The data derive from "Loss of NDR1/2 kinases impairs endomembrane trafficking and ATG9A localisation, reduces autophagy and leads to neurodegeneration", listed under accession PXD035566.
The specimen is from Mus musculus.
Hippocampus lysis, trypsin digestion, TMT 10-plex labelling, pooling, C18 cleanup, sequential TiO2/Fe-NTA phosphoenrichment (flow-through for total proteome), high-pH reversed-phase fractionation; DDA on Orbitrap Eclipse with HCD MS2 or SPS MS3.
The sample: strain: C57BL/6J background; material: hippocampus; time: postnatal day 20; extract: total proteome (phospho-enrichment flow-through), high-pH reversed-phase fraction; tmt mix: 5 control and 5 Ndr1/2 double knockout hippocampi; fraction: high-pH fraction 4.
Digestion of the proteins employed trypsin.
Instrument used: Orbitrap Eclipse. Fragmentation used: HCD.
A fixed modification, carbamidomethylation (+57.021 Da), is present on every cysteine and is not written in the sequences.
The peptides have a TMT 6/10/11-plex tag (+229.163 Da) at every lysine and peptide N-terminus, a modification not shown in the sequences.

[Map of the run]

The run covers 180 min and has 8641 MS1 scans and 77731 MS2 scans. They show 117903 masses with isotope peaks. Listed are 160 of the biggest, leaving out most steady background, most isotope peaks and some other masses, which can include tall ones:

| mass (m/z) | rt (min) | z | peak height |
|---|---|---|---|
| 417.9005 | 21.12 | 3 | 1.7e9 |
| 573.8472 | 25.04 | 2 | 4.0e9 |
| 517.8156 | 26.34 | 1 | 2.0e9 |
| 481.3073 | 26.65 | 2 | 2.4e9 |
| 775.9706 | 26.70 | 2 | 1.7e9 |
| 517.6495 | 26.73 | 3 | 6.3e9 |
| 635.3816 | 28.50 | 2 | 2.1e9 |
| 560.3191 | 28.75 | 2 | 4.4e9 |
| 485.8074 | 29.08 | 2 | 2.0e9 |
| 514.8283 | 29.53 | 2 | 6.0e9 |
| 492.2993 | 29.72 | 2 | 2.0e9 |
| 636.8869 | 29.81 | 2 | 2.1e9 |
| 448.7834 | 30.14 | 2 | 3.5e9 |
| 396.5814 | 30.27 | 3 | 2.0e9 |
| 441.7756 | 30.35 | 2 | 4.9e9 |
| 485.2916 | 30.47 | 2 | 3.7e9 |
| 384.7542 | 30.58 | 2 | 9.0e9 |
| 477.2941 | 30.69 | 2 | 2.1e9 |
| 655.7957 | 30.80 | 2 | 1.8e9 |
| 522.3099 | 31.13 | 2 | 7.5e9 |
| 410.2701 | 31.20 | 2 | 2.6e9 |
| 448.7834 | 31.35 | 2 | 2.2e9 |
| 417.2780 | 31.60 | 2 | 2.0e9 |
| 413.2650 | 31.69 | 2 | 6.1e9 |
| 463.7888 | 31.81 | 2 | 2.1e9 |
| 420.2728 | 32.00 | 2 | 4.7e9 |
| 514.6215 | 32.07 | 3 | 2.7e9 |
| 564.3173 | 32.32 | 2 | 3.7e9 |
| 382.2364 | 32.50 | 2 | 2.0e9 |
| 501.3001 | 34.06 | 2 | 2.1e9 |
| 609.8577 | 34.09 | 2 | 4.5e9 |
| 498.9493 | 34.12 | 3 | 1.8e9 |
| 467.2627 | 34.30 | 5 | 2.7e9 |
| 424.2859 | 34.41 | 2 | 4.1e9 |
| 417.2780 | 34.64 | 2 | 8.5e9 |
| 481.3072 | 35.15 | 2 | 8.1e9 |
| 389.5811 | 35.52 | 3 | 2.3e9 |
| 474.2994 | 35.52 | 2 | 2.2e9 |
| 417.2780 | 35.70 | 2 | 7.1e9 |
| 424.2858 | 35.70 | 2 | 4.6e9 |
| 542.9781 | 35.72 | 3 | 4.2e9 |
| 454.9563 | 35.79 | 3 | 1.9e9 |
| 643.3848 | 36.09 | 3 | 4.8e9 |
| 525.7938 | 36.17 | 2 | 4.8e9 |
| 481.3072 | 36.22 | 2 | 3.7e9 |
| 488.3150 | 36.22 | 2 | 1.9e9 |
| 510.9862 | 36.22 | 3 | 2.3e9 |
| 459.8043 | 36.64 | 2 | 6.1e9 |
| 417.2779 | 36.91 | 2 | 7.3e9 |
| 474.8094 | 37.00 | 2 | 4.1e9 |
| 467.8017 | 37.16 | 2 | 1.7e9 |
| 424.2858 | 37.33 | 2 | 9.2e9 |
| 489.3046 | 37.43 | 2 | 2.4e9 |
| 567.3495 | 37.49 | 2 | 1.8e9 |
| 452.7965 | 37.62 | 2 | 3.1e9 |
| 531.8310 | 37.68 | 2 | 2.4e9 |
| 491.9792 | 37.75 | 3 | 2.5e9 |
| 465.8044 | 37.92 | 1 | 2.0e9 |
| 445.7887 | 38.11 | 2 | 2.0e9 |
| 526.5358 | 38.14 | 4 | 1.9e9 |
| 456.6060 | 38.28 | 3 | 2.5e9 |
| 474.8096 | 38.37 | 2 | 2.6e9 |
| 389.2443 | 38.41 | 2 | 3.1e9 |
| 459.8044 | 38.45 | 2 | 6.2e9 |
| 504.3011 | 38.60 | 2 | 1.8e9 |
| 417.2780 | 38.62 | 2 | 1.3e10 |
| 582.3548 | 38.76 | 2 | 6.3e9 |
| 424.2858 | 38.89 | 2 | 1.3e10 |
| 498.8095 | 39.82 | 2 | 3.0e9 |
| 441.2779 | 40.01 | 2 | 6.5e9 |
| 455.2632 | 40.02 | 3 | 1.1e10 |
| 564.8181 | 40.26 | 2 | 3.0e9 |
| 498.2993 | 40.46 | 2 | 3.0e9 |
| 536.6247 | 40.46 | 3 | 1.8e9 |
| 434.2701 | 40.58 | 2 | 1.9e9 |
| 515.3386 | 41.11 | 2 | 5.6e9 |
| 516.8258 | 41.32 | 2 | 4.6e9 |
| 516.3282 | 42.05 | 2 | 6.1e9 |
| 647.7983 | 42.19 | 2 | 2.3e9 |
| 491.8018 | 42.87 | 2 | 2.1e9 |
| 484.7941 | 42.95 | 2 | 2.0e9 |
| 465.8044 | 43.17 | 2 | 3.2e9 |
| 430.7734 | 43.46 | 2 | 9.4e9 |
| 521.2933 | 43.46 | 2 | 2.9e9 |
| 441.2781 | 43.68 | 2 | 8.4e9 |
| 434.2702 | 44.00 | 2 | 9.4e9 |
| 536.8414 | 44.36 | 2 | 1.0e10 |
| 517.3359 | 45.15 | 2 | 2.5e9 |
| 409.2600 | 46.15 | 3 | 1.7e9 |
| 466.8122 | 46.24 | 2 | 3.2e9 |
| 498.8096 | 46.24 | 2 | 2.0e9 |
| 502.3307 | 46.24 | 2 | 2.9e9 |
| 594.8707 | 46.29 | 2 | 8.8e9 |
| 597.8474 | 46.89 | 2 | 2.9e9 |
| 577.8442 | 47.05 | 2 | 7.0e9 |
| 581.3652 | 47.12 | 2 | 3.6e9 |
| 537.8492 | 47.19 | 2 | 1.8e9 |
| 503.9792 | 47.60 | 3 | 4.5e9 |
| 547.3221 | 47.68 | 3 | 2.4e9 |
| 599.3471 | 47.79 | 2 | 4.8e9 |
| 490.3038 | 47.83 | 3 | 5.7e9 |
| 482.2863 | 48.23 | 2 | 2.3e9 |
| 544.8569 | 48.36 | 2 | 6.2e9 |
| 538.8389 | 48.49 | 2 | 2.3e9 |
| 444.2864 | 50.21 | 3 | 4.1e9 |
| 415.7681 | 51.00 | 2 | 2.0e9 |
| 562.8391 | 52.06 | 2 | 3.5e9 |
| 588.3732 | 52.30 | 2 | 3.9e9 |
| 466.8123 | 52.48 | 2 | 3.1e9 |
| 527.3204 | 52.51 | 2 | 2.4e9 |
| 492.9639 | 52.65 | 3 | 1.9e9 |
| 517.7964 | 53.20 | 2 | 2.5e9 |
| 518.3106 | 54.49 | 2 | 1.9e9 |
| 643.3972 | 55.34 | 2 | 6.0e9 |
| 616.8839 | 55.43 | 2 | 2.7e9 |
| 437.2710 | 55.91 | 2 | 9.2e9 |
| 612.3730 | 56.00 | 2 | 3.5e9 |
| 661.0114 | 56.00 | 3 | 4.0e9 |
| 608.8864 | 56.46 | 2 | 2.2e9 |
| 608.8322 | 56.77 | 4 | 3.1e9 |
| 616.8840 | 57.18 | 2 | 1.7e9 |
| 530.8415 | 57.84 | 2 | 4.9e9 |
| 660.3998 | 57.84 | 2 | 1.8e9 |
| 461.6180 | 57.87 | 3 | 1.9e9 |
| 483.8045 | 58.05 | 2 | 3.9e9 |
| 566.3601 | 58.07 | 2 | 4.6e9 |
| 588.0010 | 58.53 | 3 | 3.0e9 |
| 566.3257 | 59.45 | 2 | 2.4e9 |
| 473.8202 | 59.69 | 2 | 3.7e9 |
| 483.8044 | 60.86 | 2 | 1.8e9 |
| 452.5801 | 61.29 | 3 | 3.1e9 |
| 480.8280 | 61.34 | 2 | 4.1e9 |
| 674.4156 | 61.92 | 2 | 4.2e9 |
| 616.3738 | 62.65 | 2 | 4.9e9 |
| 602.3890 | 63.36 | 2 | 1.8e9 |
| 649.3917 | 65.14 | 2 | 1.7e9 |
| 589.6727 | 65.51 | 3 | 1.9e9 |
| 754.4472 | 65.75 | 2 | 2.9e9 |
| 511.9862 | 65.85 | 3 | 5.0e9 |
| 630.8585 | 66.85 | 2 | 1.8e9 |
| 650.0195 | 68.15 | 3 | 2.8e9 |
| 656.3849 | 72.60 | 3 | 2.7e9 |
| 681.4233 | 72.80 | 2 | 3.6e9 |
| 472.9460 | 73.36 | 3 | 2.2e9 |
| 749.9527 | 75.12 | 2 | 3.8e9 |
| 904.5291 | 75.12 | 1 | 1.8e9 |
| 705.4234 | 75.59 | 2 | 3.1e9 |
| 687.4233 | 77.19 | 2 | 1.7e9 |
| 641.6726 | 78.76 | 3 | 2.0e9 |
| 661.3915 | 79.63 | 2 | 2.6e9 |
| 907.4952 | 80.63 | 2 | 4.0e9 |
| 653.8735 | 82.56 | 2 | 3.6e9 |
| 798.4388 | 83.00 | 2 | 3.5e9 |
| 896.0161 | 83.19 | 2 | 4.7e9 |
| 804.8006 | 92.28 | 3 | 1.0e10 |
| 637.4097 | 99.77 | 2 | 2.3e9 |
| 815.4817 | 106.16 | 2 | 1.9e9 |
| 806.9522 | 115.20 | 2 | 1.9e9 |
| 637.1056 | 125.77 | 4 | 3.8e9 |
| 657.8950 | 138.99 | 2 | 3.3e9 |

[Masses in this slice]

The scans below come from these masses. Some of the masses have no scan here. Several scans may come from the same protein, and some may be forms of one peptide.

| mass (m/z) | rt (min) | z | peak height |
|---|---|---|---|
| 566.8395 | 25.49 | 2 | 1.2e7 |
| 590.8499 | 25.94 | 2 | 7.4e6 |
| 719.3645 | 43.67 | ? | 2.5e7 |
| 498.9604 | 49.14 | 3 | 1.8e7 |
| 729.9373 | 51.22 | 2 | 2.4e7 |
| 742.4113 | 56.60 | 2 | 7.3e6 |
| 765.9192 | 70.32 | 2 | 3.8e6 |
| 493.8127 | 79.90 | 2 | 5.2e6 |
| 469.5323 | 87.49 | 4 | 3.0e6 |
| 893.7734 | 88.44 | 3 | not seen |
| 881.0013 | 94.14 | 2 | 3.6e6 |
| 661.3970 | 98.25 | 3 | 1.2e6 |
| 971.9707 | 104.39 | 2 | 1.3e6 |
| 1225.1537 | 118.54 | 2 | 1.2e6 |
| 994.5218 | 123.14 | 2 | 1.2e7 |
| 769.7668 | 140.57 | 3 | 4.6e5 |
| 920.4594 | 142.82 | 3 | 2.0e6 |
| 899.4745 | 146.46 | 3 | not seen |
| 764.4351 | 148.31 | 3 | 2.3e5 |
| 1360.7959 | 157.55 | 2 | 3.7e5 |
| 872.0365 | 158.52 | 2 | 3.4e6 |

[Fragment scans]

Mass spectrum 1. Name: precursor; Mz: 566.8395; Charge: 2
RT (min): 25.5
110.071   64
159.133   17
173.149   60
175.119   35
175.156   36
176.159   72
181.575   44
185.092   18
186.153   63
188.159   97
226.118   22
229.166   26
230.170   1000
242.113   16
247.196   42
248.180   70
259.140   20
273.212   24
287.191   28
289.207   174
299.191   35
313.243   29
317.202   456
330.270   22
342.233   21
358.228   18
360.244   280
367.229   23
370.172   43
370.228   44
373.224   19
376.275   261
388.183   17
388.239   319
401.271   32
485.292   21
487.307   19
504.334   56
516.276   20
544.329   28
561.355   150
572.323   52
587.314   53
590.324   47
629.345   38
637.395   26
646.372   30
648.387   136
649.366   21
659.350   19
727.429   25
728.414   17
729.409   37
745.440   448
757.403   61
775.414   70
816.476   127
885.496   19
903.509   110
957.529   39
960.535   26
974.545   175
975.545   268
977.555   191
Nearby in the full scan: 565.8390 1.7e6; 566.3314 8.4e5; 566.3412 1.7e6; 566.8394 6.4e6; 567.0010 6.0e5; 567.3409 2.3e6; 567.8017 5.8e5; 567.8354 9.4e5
Suggested sequence: SAPSGQK
Reliability: almost certain
From: Neuron navigator 3 (Nav3, Q80TN7)
Annotation: 376.275 -> y1, 504.334 -> y2, 561.355 -> y3, 648.387 -> y4, 745.440 -> y5, 373.224 -> y5^2, 816.476 -> y6, 317.202 -> b1, 388.239 -> b2, 485.292 -> b3, 572.323 -> b4, 629.345 -> b5, 757.403 -> b6, 487.307 -> y2-NH3, 544.329 -> y3-NH3, 727.429 -> y5-H2O, 728.414 -> y5-NH3, 370.228 -> b2-H2O, 289.207 -> a1, 360.244 -> a2, 729.409 -> a6, 185.092 -> int(PS), 242.113 -> int(PSG), 370.172 -> int(PSGQ), 230.170 -> whole tag

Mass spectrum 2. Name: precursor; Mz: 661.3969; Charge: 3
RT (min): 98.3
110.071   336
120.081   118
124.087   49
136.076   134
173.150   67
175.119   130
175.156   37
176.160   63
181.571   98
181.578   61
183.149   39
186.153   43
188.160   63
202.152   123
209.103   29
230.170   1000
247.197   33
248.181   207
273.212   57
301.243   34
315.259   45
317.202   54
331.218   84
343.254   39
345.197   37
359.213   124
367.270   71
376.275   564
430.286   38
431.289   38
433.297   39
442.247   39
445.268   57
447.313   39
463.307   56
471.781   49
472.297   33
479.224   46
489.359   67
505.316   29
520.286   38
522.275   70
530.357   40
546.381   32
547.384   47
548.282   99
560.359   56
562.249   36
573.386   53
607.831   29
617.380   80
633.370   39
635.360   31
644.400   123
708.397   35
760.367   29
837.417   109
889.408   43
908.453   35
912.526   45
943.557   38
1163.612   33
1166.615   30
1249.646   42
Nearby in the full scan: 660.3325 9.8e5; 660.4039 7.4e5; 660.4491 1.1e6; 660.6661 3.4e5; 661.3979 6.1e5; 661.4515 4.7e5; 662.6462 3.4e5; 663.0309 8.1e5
Suggested sequence: EYLSDALLDKK
Reliability: almost certain
From: Kinase D-interacting substrate of 220 kDa (Kidins220, E9Q9B7)
Annotation: 376.275 -> y1, 367.270 -> y2^2, 573.386 -> y6^2, 359.213 -> b1, 522.275 -> b2, 635.360 -> b3, 837.417 -> b5, 908.453 -> b6, 1249.646 -> b9, 331.218 -> a1, 136.076 -> imm(Y), 230.170 -> whole tag

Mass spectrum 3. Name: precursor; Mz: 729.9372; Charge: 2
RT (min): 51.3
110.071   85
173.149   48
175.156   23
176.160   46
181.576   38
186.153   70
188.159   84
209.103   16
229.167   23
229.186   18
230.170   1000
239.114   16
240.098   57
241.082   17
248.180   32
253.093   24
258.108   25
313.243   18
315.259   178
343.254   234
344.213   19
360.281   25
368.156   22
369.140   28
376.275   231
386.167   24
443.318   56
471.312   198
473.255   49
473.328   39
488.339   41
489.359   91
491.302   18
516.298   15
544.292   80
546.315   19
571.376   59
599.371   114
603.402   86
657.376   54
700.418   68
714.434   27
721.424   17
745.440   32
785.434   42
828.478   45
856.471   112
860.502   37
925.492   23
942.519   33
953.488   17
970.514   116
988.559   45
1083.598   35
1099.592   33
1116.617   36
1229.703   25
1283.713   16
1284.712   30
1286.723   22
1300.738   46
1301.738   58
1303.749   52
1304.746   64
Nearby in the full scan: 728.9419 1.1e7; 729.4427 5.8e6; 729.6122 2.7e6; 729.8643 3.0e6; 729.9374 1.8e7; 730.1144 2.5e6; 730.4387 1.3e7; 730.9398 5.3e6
Suggested sequence: LQQEQNLK
Reliability: almost certain
From: Coiled-coil domain-containing protein 177 (Ccdc177, Q3UHB8)
Annotation: 376.275 -> y1, 489.359 -> y2, 603.402 -> y3, 860.502 -> y5, 988.559 -> y6, 1116.617 -> y7, 343.254 -> b1, 471.312 -> b2, 599.371 -> b3, 856.471 -> b5, 970.514 -> b6, 1083.598 -> b7, 714.434 -> y4-NH3, 1099.592 -> y7-NH3, 953.488 -> b6-NH3, 315.259 -> a1, 443.318 -> a2, 571.376 -> a3, 828.478 -> a5, 942.519 -> a6, 721.424 -> precursor-NH3^2, 368.156 -> int(QQE-H2O), 386.167 -> int(QQE), 230.170 -> whole tag

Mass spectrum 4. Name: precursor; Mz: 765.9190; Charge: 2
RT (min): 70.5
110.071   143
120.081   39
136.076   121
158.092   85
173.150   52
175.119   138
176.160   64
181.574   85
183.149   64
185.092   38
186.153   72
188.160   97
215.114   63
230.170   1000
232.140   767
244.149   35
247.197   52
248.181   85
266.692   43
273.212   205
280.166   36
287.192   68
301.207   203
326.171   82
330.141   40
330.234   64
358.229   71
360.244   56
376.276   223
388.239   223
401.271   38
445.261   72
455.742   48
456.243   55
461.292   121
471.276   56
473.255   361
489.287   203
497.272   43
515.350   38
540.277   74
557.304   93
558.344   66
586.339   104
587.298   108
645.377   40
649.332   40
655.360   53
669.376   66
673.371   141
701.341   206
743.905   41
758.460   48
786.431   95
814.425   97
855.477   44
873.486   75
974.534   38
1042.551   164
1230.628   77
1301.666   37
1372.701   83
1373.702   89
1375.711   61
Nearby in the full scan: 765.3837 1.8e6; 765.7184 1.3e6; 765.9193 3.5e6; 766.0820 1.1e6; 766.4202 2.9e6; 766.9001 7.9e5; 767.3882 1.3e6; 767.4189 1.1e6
Suggested sequence: ASTPSLSTPLDGR
Reliability: almost certain
From: Neuron navigator 3 (Nav3, Q80TN7)
Annotation: 175.119 -> y1, 232.140 -> y2, 557.304 -> y5, 473.255 -> y9^2, 1042.551 -> y10, 1230.628 -> y12, 301.207 -> b1, 388.239 -> b2, 489.287 -> b3, 586.339 -> b4, 673.371 -> b5, 873.486 -> b7, 974.534 -> b8, 158.092 -> y1-NH3, 215.114 -> y2-NH3, 330.141 -> y3-NH3, 540.277 -> y5-NH3, 471.276 -> b3-H2O, 655.360 -> b5-H2O, 855.477 -> b7-H2O, 273.212 -> a1, 360.244 -> a2, 461.292 -> a3, 558.344 -> a4, 645.377 -> a5, 185.092 -> int(PS), 326.171 -> int(PLD), 230.170 -> whole tag

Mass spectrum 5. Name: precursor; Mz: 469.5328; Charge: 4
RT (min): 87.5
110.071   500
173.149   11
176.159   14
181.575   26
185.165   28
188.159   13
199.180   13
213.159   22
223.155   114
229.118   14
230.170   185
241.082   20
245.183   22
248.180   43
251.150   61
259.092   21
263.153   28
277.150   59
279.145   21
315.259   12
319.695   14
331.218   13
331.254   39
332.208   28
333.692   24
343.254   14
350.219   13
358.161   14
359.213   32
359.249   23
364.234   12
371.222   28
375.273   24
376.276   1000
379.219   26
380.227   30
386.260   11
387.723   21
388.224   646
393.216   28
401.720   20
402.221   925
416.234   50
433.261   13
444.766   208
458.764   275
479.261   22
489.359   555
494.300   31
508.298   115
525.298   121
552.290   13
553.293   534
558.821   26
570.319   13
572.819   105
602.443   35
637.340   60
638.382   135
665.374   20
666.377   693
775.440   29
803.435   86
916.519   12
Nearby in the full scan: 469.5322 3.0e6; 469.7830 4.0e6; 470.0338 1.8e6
Suggested sequence: EGHIHIVEELLK
Reliability: almost certain
From: Kinase D-interacting substrate of 220 kDa (Kidins220, E9Q9B7)
Annotation: 376.276 -> y1, 489.359 -> y2, 245.183 -> y2^2, 602.443 -> y3, 359.213 -> b1, 416.234 -> b2, 553.293 -> b3, 277.150 -> b3^2, 666.377 -> b4, 333.692 -> b4^2, 803.435 -> b5, 402.221 -> b5^2, 916.519 -> b6, 458.764 -> b6^2, 508.298 -> b7^2, 572.819 -> b8^2, 637.340 -> b9^2, 359.249 -> y1-NH3, 393.216 -> b5-H2O^2, 331.218 -> a1, 525.298 -> a3, 638.382 -> a4, 775.440 -> a5, 185.165 -> int(IV-CO), 213.159 -> int(IV), 223.155 -> int(HI-CO), 229.118 -> int(VE), 241.082 -> int(EE-H2O), 251.150 -> int(HI), 259.092 -> int(EE), 350.219 -> int(HIV), 358.161 -> int(VEE), 364.234 -> int(IHI), 479.261 -> int(HIVE), 110.071 -> imm(H), 230.170 -> whole tag

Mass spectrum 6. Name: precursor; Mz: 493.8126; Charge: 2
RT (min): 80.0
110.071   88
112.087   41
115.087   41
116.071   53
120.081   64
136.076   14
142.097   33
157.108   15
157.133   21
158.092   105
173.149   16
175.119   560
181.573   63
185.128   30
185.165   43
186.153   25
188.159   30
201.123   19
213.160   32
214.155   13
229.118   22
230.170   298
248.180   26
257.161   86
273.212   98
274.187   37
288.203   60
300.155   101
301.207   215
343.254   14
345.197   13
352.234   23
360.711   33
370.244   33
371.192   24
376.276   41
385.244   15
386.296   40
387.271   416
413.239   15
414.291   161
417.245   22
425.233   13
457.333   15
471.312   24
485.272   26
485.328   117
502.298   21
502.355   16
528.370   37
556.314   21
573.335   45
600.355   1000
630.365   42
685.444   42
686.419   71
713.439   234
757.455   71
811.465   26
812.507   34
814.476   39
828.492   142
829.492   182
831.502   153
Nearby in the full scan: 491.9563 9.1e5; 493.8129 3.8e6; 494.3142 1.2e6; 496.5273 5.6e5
Suggested sequence: ALADLVR
Reliability: almost certain
From: Coiled-coil domain-containing protein 177 (Ccdc177, Q3UHB8)
Annotation: 175.119 -> y1, 274.187 -> y2, 387.271 -> y3, 502.298 -> y4, 573.335 -> y5, 686.419 -> y6, 301.207 -> b1, 414.291 -> b2, 485.328 -> b3, 600.355 -> b4, 713.439 -> b5, 812.507 -> b6, 157.108 -> y1-H2O, 158.092 -> y1-NH3, 257.161 -> y2-NH3, 370.244 -> y3-NH3, 485.272 -> y4-NH3, 556.314 -> y5-NH3, 273.212 -> a1, 386.296 -> a2, 457.333 -> a3, 685.444 -> a5, 157.133 -> int(LA-CO), 185.128 -> int(LA), 185.165 -> int(LV-CO), 201.123 -> int(DL-CO), 213.160 -> int(LV), 229.118 -> int(DL), 300.155 -> int(LAD), 413.239 -> int(LADL), 112.087 -> imm(R-NH3), 230.170 -> whole tag

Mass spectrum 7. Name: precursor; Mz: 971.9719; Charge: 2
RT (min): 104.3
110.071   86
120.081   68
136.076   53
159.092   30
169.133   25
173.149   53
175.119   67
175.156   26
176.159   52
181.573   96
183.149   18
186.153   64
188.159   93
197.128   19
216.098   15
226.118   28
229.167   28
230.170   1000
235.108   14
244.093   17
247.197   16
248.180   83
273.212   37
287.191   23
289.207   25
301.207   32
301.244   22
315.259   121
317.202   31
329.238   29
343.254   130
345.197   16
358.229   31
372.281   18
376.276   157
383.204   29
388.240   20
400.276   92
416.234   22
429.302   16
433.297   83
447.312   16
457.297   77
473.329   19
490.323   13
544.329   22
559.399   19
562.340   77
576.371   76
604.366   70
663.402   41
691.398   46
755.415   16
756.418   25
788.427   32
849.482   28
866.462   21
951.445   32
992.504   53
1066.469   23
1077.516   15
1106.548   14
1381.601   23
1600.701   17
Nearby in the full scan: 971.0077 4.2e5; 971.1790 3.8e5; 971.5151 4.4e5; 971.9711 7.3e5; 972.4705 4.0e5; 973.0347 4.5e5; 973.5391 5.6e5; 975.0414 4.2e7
Suggested sequence: LGGFSWDNCDEGK
Reliability: almost certain
From: Ganglioside GM2 activator (Gm2a, Q60648)
Annotation: 376.276 -> y1, 433.297 -> y2, 562.340 -> y3, 951.445 -> y6, 1066.469 -> y7, 1600.701 -> y12, 343.254 -> b1, 400.276 -> b2, 457.297 -> b3, 604.366 -> b4, 691.398 -> b5, 992.504 -> b7, 1106.548 -> b8, 1381.601 -> b10, 544.329 -> y3-H2O, 315.259 -> a1, 372.281 -> a2, 429.302 -> a3, 576.371 -> a4, 663.402 -> a5, 120.081 -> imm(F), 159.092 -> imm(W), 230.170 -> whole tag

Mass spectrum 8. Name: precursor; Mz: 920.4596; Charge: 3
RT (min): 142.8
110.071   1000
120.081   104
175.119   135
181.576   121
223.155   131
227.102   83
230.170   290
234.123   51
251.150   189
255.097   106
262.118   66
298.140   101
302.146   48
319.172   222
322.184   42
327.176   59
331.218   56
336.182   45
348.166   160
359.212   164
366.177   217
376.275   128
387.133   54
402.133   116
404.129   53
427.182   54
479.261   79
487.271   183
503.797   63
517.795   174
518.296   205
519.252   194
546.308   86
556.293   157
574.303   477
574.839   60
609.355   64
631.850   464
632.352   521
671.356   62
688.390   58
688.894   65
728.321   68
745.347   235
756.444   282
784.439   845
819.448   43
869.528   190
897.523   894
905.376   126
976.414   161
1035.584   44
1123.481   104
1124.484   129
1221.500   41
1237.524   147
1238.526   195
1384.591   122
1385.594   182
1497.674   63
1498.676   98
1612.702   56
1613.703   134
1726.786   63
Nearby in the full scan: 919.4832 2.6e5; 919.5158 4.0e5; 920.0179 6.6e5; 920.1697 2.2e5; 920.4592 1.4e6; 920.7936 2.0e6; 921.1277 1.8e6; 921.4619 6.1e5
Suggested sequence: EQSPLLHLDLFNFACPEAEGSR
Reliability: almost certain
From: Coiled-coil domain-containing protein 177 (Ccdc177, Q3UHB8)
Annotation: 175.119 -> y1, 319.172 -> y3, 519.252 -> y5, 745.347 -> y7, 905.376 -> y8, 976.414 -> y9, 1123.481 -> y10, 1237.524 -> y11, 1384.591 -> y12, 1497.674 -> y13, 1612.702 -> y14, 359.212 -> b1, 487.271 -> b2, 574.303 -> b3, 671.356 -> b4, 784.439 -> b5, 897.523 -> b6, 517.795 -> b7^2, 631.850 -> b9^2, 688.390 -> b10^2, 302.146 -> y3-NH3, 728.321 -> y7-NH3, 556.293 -> b3-H2O, 331.218 -> a1, 546.308 -> a3, 756.444 -> a5, 869.528 -> a6, 223.155 -> int(LH-CO), 227.102 -> int(PE), 234.123 -> int(FN-CO), 251.150 -> int(LH), 262.118 -> int(FN), 298.140 -> int(PEA), 366.177 -> int(HLD), 387.133 -> int(CPE), 427.182 -> int(PEAE), 479.261 -> int(LHLD), 110.071 -> imm(H), 120.081 -> imm(F), 230.170 -> whole tag, 518.296 -> b7^2 isotope, 632.352 -> b9^2 isotope, 688.894 -> b10^2 isotope, 1124.484 -> y10 isotope, 1238.526 -> y11 isotope, 1385.594 -> y12 isotope, 1498.676 -> y13 isotope

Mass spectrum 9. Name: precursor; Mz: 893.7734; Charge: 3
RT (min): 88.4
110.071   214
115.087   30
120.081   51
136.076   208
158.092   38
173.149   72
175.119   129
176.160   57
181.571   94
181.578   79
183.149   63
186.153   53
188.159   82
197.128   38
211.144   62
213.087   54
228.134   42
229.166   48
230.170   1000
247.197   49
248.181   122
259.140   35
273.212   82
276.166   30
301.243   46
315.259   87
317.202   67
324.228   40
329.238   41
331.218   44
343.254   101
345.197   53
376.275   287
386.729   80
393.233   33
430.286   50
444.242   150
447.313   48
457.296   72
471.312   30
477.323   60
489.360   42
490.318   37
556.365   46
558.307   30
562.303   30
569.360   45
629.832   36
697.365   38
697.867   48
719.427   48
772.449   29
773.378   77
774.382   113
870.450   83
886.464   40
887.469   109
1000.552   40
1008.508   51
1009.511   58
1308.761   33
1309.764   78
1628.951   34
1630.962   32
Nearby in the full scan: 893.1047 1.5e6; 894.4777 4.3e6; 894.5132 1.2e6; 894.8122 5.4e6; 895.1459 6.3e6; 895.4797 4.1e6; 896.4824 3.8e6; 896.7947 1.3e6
Suggested sequence: SLRADDINSGYM[Oxidation]TDGGLNLYTR via the M+2 peak
Reliability: highly likely
From: Neuron navigator 3 (Nav3, Q80TN7)
Annotation: 175.119 -> y1, 276.166 -> y2, 1008.508 -> y9, 317.202 -> b1, 430.286 -> b2, 772.449 -> b5, 386.729 -> b5^2, 887.469 -> b6, 444.242 -> b6^2, 1000.552 -> b7, 629.832 -> b10^2, 158.092 -> y1-NH3, 259.140 -> y2-NH3, 569.360 -> b3-NH3, 870.450 -> b6-NH3, 228.134 -> int(GGL), 136.076 -> imm(Y), 230.170 -> whole tag, 1009.511 -> y9 isotope

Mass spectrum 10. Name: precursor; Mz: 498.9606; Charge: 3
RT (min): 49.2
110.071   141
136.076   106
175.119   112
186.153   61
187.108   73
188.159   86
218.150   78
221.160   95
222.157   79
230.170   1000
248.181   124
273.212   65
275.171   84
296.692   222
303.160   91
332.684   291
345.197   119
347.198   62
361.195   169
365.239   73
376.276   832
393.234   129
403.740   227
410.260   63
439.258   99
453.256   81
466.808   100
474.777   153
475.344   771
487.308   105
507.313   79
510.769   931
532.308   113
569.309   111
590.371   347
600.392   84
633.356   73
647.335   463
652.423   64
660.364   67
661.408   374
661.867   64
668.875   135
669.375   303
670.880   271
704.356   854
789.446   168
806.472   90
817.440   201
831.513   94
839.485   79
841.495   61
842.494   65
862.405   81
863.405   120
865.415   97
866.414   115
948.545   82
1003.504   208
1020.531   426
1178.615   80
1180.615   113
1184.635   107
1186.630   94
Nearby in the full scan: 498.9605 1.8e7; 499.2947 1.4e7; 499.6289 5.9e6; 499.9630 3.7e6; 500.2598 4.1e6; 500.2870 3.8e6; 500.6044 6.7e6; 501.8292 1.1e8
Suggested sequence: YRDGIADVK
Reliability: almost certain
From: Protein SGT1 homolog (Sugt1, Q9CX34)
Annotation: 376.276 -> y1, 475.344 -> y2, 590.371 -> y3, 661.408 -> y4, 831.513 -> y6, 393.234 -> b1, 275.171 -> b2^2, 332.684 -> b3^2, 361.195 -> b4^2, 453.256 -> b6^2, 1020.531 -> b7, 510.769 -> b7^2, 532.308 -> b2-NH3, 647.335 -> b3-NH3, 704.356 -> b4-NH3, 817.440 -> b5-NH3, 1003.504 -> b7-NH3, 365.239 -> a1, 136.076 -> imm(Y), 230.170 -> whole tag

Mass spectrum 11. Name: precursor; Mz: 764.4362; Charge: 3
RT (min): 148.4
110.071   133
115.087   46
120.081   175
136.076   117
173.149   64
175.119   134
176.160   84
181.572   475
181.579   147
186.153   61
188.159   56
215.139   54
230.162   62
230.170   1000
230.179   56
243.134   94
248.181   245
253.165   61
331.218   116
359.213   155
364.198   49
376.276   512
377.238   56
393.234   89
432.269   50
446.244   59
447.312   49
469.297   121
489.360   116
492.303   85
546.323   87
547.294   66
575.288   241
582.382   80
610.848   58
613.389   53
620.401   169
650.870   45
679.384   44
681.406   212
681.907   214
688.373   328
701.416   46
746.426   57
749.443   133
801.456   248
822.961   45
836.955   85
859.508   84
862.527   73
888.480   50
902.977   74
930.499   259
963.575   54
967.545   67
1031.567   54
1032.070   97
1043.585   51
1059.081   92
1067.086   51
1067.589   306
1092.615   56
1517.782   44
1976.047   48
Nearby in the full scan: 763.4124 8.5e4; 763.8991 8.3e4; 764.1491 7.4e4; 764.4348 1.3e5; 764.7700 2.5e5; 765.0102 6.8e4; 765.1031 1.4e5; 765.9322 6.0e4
Suggested sequence: ESELIELRETIEMLK
Reliability: almost certain
From: Neuron navigator 3 (Nav3, Q80TN7)
Annotation: 376.276 -> y1, 489.360 -> y2, 620.401 -> y3, 749.443 -> y4, 862.527 -> y5, 963.575 -> y6, 1092.615 -> y7, 681.406 -> y9^2, 359.213 -> b1, 446.244 -> b2, 575.288 -> b3, 688.373 -> b4, 801.456 -> b5, 930.499 -> b6, 1043.585 -> b7, 331.218 -> a1, 547.294 -> a3, 230.170 -> whole tag, 681.907 -> y9^2 isotope

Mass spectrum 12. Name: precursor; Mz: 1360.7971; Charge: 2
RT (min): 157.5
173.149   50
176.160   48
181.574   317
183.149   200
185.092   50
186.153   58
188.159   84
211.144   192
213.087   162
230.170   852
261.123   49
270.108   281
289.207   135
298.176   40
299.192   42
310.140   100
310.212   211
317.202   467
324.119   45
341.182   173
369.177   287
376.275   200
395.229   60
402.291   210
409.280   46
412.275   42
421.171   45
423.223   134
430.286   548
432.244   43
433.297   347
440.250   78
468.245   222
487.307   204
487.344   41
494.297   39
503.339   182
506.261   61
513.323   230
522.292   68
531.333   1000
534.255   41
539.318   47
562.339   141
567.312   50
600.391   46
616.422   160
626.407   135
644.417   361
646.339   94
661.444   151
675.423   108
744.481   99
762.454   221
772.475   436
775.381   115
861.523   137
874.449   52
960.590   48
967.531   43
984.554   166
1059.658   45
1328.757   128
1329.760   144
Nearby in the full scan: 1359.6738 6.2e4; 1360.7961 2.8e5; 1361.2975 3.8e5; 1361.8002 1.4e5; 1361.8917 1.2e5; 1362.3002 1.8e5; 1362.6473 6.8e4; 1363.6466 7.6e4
Suggested sequence: SLTIQPDPIVVPGDVVVSLEGK
Reliability: almost certain
From: Ganglioside GM2 activator (Gm2a, Q60648)
Annotation: 376.275 -> y1, 433.297 -> y2, 562.339 -> y3, 675.423 -> y4, 762.454 -> y5, 861.523 -> y6, 960.590 -> y7, 1059.658 -> y8, 1328.757 -> y11, 317.202 -> b1, 430.286 -> b2, 531.333 -> b3, 644.417 -> b4, 772.475 -> b5, 984.554 -> b7, 412.275 -> b2-H2O, 513.323 -> b3-H2O, 626.407 -> b4-H2O, 967.531 -> b7-NH3, 289.207 -> a1, 402.291 -> a2, 503.339 -> a3, 616.422 -> a4, 744.481 -> a5, 183.149 -> int(PI-CO), 185.092 -> int(PD-CO), 211.144 -> int(PI), 213.087 -> int(PD), 270.108 -> int(PGD), 310.140 -> int(PDP), 310.212 -> int(PIV), 369.177 -> int(VPGD), 409.280 -> int(PIVV), 423.223 -> int(PDPI), 440.250 -> int(TIQP), 468.245 -> int(PGDVV), 522.292 -> int(PDPIV), 567.312 -> int(PGDVVV), 230.170 -> whole tag, 1329.760 -> y11 isotope

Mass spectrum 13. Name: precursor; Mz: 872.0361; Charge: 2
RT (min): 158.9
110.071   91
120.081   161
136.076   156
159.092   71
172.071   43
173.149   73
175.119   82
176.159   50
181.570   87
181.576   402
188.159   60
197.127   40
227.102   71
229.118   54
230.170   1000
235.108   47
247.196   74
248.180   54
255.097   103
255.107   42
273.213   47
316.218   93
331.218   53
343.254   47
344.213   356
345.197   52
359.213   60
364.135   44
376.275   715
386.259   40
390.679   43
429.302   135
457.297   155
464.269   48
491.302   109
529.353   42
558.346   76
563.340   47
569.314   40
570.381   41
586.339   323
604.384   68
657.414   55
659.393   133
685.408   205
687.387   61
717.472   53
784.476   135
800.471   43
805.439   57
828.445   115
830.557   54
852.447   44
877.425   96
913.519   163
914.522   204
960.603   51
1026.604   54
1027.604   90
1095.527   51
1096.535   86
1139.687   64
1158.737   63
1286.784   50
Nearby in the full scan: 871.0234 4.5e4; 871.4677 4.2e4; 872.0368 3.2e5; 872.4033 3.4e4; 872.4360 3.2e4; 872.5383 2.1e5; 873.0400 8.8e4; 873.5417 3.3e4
Suggested sequence: NIEVVELLLDK
Reliability: almost certain
From: Kinase D-interacting substrate of 220 kDa (Kidins220, E9Q9B7)
Annotation: 376.275 -> y1, 491.302 -> y2, 604.384 -> y3, 717.472 -> y4, 830.557 -> y5, 1286.784 -> y9, 344.213 -> b1, 457.297 -> b2, 586.339 -> b3, 685.408 -> b4, 784.476 -> b5, 913.519 -> b6, 1026.604 -> b7, 1139.687 -> b8, 569.314 -> b3-NH3, 316.218 -> a1, 429.302 -> a2, 558.346 -> a3, 657.414 -> a4, 230.170 -> whole tag

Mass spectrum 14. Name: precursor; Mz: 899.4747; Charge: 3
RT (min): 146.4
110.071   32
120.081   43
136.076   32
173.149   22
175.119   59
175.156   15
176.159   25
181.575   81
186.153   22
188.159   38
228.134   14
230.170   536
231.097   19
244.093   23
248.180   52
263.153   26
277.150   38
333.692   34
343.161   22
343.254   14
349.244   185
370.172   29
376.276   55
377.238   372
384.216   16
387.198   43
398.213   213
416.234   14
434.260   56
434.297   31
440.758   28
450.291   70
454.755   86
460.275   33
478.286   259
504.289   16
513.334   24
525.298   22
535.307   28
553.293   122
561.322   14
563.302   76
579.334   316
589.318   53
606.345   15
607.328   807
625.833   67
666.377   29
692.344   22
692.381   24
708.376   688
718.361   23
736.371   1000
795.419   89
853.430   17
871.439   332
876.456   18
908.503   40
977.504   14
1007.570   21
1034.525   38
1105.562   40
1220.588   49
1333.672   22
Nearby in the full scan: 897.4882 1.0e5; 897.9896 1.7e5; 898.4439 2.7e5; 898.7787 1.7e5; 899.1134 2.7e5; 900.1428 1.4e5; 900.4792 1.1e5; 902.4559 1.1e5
Suggested sequence: EGHIEIVQDLLDAGTYVNIPDR
Reliability: almost certain
From: Kinase D-interacting substrate of 220 kDa (Kidins220, E9Q9B7)
Annotation: 175.119 -> y1, 387.198 -> y3, 876.456 -> y7, 977.504 -> y8, 1034.525 -> y9, 1105.562 -> y10, 1220.588 -> y11, 1333.672 -> y12, 416.234 -> b2, 553.293 -> b3, 277.150 -> b3^2, 666.377 -> b4, 333.692 -> b4^2, 795.419 -> b5, 398.213 -> b5^2, 908.503 -> b6, 454.755 -> b6^2, 1007.570 -> b7, 504.289 -> b7^2, 625.833 -> b9^2, 370.172 -> y3-NH3, 525.298 -> a3, 110.071 -> imm(H), 136.076 -> imm(Y), 230.170 -> whole tag

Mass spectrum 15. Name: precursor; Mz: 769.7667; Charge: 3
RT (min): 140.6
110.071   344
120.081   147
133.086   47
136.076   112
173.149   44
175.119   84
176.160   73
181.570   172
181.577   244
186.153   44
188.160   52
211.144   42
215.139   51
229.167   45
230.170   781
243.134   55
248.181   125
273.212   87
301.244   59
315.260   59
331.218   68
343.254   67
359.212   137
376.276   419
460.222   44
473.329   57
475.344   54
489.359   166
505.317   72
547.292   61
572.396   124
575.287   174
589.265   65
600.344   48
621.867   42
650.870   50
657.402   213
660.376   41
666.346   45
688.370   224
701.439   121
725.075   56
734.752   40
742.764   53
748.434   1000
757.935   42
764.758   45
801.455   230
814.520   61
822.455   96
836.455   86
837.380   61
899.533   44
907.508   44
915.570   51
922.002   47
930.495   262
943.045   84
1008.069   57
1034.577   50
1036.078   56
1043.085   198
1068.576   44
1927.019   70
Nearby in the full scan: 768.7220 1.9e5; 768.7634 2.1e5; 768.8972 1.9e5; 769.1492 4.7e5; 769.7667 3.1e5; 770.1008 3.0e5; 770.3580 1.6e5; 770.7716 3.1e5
Relative to scan 11, this peptide measures about 15.99 Da heavier. The peaks in common include that scan's b1, b3, b4, b5, b6, y1 and y2.
Suggested sequence: ESELIELRETIEM[Oxidation]LK
Reliability: almost certain
From: Neuron navigator 3 (Nav3, Q80TN7)
Annotation: 376.276 -> y1, 489.359 -> y2, 359.212 -> b1, 575.287 -> b3, 688.370 -> b4, 801.455 -> b5, 930.495 -> b6, 600.344 -> b8^2, 836.455 -> b12^2, 572.396 -> y3-CH4SO, 701.439 -> y4-CH4SO, 814.520 -> y5-CH4SO, 915.570 -> y6-CH4SO, 331.218 -> a1, 547.292 -> a3, 660.376 -> a4, 748.434 -> precursor-CH4SO^3, 230.170 -> whole tag

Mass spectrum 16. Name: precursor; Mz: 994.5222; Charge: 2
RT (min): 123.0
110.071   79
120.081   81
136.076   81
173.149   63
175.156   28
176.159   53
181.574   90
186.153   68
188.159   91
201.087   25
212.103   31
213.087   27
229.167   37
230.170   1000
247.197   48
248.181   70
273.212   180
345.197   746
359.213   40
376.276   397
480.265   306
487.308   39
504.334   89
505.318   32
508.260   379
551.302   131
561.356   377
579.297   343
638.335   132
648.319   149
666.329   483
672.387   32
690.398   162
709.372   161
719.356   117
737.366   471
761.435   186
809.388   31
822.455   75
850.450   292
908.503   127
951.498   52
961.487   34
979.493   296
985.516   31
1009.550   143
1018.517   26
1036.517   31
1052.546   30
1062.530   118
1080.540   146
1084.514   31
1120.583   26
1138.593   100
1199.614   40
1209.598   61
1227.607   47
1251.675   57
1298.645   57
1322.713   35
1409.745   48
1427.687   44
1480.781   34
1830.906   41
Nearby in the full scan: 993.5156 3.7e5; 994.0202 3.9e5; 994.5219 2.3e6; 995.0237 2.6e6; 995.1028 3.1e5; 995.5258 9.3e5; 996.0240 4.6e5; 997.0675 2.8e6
Suggested sequence: DYASALETFAEGQK
Reliability: almost certain
From: Protein SGT1 homolog (Sugt1, Q9CX34)
Annotation: 376.276 -> y1, 504.334 -> y2, 561.356 -> y3, 690.398 -> y4, 761.435 -> y5, 908.503 -> y6, 1009.550 -> y7, 1138.593 -> y8, 1251.675 -> y9, 1322.713 -> y10, 1409.745 -> y11, 1480.781 -> y12, 345.197 -> b1, 508.260 -> b2, 579.297 -> b3, 666.329 -> b4, 737.366 -> b5, 850.450 -> b6, 979.493 -> b7, 1080.540 -> b8, 1227.607 -> b9, 1298.645 -> b10, 1427.687 -> b11, 487.308 -> y2-NH3, 672.387 -> y4-H2O, 1120.583 -> y8-H2O, 648.319 -> b4-H2O, 719.356 -> b5-H2O, 961.487 -> b7-H2O, 1062.530 -> b8-H2O, 1209.598 -> b9-H2O, 480.265 -> a2, 551.302 -> a3, 638.335 -> a4, 709.372 -> a5, 822.455 -> a6, 951.498 -> a7, 1052.546 -> a8, 1199.614 -> a9, 985.516 -> precursor-H2O^2, 201.087 -> int(AE), 120.081 -> imm(F), 136.076 -> imm(Y), 230.170 -> whole tag

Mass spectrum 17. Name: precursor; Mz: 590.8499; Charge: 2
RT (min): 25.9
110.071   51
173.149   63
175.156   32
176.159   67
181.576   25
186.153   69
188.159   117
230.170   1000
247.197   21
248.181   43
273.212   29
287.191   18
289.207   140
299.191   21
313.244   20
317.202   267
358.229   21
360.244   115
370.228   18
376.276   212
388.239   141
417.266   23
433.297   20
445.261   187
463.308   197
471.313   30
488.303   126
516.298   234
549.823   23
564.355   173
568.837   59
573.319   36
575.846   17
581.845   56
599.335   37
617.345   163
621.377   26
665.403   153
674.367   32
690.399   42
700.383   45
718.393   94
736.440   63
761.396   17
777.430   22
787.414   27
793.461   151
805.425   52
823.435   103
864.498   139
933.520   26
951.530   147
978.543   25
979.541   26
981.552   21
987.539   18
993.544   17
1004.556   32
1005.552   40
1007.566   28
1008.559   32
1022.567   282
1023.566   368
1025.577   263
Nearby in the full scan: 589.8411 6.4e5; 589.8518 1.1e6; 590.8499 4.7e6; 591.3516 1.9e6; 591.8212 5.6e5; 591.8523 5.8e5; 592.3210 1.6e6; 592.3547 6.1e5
Suggested sequence: SAGATTSK
Reliability: almost certain
From: Neuron navigator 3 (Nav3, Q80TN7) (or a close relative)
Annotation: 376.276 -> y1, 463.308 -> y2, 564.355 -> y3, 665.403 -> y4, 736.440 -> y5, 793.461 -> y6, 864.498 -> y7, 317.202 -> b1, 388.239 -> b2, 445.261 -> b3, 516.298 -> b4, 617.345 -> b5, 718.393 -> b6, 805.425 -> b7, 370.228 -> b2-H2O, 599.335 -> b5-H2O, 700.383 -> b6-H2O, 787.414 -> b7-H2O, 289.207 -> a1, 360.244 -> a2, 417.266 -> a3, 488.303 -> a4, 690.399 -> a6, 777.430 -> a7, 581.845 -> precursor-H2O^2, 230.170 -> whole tag

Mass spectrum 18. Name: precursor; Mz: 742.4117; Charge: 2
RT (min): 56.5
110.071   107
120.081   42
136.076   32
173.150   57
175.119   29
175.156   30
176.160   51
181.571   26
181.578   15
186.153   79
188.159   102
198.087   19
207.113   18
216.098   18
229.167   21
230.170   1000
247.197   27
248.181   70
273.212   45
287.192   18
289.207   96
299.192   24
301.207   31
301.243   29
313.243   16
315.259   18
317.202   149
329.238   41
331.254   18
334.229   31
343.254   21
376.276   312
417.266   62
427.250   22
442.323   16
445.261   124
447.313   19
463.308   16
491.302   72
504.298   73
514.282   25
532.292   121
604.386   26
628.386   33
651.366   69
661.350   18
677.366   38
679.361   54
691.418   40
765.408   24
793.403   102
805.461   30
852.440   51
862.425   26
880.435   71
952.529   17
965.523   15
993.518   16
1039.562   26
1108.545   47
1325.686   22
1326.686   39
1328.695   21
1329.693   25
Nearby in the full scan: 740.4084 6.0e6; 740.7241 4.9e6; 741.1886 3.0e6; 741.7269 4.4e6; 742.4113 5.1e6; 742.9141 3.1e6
Suggested sequence: SQSFNSIDK
Reliability: almost certain
From: Neuron navigator 3 (Nav3, Q80TN7)
Annotation: 376.276 -> y1, 491.302 -> y2, 604.386 -> y3, 691.418 -> y4, 805.461 -> y5, 952.529 -> y6, 1039.562 -> y7, 317.202 -> b1, 445.261 -> b2, 532.292 -> b3, 679.361 -> b4, 793.403 -> b5, 880.435 -> b6, 993.518 -> b7, 1108.545 -> b8, 427.250 -> b2-H2O, 514.282 -> b3-H2O, 661.350 -> b4-H2O, 862.425 -> b6-H2O, 289.207 -> a1, 417.266 -> a2, 504.298 -> a3, 651.366 -> a4, 765.408 -> a5, 852.440 -> a6, 965.523 -> a7, 120.081 -> imm(F), 230.170 -> whole tag

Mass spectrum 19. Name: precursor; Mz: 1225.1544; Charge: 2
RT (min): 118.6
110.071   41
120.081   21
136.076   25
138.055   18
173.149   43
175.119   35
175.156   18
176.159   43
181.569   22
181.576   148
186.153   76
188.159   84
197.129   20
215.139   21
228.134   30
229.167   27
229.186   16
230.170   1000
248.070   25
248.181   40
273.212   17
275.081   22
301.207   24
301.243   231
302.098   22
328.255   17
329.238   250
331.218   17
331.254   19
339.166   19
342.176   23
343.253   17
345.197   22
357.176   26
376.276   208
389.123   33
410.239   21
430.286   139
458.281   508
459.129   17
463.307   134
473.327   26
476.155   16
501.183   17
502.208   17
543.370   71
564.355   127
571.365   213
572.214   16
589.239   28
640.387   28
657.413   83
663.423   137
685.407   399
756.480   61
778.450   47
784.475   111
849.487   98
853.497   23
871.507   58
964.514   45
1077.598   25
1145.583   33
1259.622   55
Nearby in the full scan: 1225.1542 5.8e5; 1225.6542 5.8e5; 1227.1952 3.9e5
Suggested sequence: VELNVSCNNLLDADVTSK
Reliability: almost certain
From: Copine-3 (Cpne3, Q8BT60)
Annotation: 376.276 -> y1, 463.307 -> y2, 564.355 -> y3, 663.423 -> y4, 778.450 -> y5, 849.487 -> y6, 964.514 -> y7, 1077.598 -> y8, 329.238 -> b1, 458.281 -> b2, 571.365 -> b3, 685.407 -> b4, 784.475 -> b5, 871.507 -> b6, 1145.583 -> b8, 1259.622 -> b9, 853.497 -> b6-H2O, 301.243 -> a1, 430.286 -> a2, 543.370 -> a3, 657.413 -> a4, 756.480 -> a5, 228.134 -> int(LN), 248.070 -> int(SC), 275.081 -> int(CN), 302.098 -> int(DAD), 339.166 -> int(ELN-H2O), 342.176 -> int(NNL), 357.176 -> int(ELN), 389.123 -> int(CNN), 476.155 -> int(SCNN), 502.208 -> int(CNNL), 230.170 -> whole tag

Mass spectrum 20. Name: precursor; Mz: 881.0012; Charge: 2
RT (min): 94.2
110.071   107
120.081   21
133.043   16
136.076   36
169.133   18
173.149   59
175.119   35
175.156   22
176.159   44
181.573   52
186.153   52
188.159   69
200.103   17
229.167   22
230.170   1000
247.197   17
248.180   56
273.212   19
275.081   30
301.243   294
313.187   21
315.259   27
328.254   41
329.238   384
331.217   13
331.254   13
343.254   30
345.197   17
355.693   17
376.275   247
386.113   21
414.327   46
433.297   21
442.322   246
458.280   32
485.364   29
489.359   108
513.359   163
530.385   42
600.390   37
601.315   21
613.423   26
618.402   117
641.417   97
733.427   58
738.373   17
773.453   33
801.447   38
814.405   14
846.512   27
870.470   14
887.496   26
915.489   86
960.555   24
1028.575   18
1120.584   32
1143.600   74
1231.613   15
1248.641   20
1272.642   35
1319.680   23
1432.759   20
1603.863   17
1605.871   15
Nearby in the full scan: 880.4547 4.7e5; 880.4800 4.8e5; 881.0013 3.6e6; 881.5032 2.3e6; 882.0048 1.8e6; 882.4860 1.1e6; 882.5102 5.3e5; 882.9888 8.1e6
Suggested sequence: VLAQCNIDELK
Reliability: almost certain
From: Kinase D-interacting substrate of 220 kDa (Kidins220, E9Q9B7)
Annotation: 376.275 -> y1, 489.359 -> y2, 618.402 -> y3, 733.427 -> y4, 846.512 -> y5, 960.555 -> y6, 1120.584 -> y7, 1248.641 -> y8, 1319.680 -> y9, 1432.759 -> y10, 329.238 -> b1, 442.322 -> b2, 513.359 -> b3, 641.417 -> b4, 801.447 -> b5, 915.489 -> b6, 1028.575 -> b7, 1143.600 -> b8, 1272.642 -> b9, 600.390 -> y3-H2O, 1231.613 -> y8-NH3, 301.243 -> a1, 414.327 -> a2, 485.364 -> a3, 613.423 -> a4, 773.453 -> a5, 887.496 -> a6, 200.103 -> int(AQ), 275.081 -> int(CN), 313.187 -> int(LAQ), 133.043 -> imm(C(cam)), 230.170 -> whole tag

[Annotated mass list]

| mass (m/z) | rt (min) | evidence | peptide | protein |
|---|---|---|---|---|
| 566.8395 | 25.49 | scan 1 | SAPSGQK | Nav3 |
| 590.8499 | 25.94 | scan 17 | SAGATTSK | Nav3 (or a close relative) |
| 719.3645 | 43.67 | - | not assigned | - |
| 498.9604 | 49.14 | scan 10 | YRDGIADVK | Sugt1 |
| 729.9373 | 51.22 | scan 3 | LQQEQNLK | Ccdc177 |
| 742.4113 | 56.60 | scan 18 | SQSFNSIDK | Nav3 |
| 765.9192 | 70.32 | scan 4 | ASTPSLSTPLDGR | Nav3 |
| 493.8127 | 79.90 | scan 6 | ALADLVR | Ccdc177 |
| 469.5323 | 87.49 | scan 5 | EGHIHIVEELLK | Kidins220 |
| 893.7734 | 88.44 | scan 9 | SLRADDINSGYM[Oxidation]TDGGLNLYTR via the M+2 peak | Nav3 |
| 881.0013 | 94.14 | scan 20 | VLAQCNIDELK | Kidins220 |
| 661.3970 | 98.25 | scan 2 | EYLSDALLDKK | Kidins220 |
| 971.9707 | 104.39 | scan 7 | LGGFSWDNCDEGK | Gm2a |
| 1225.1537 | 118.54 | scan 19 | VELNVSCNNLLDADVTSK | Cpne3 |
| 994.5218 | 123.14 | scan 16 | DYASALETFAEGQK | Sugt1 |
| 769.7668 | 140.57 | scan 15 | ESELIELRETIEM[Oxidation]LK | Nav3 |
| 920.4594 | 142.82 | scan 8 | EQSPLLHLDLFNFACPEAEGSR | Ccdc177 |
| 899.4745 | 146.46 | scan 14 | EGHIEIVQDLLDAGTYVNIPDR | Kidins220 |
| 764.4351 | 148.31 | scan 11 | ESELIELRETIEMLK | Nav3 |
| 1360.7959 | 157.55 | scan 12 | SLTIQPDPIVVPGDVVVSLEGK | Gm2a |
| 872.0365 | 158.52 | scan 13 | NIEVVELLLDK | Kidins220 |

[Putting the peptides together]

- Scans 1, 4, 9, 11, 15, 17 and 18: 6 peptides of Neuron navigator 3 (Nav3, Q80TN7). These scans cover residues 273-281, 376-382, 575-587, 831-852, 1173-1180 and 1627-1641 of its 2359 residues. 1 of the peptides could also come from a close relative.
- Scans 2, 5, 13, 14 and 20: 5 peptides of Kinase D-interacting substrate of 220 kDa (Kidins220, E9Q9B7). These scans cover residues 81-92, 246-267, 347-357, 1269-1279 and 1594-1604 of its 1793 residues.
- Scans 3, 6 and 8: 3 peptides of Coiled-coil domain-containing protein 177 (Ccdc177, Q3UHB8). These scans cover residues 64-85, 111-117 and 454-461 of its 706 residues.
- Scans 7 and 12: 2 peptides of Ganglioside GM2 activator (Gm2a, Q60648). These scans cover residues 31-43 and 50-71 of its 193 residues.
- Scans 10 and 16: 2 peptides of Protein SGT1 homolog (Sugt1, Q9CX34). These scans cover residues 61-69 and 94-107 of its 336 residues.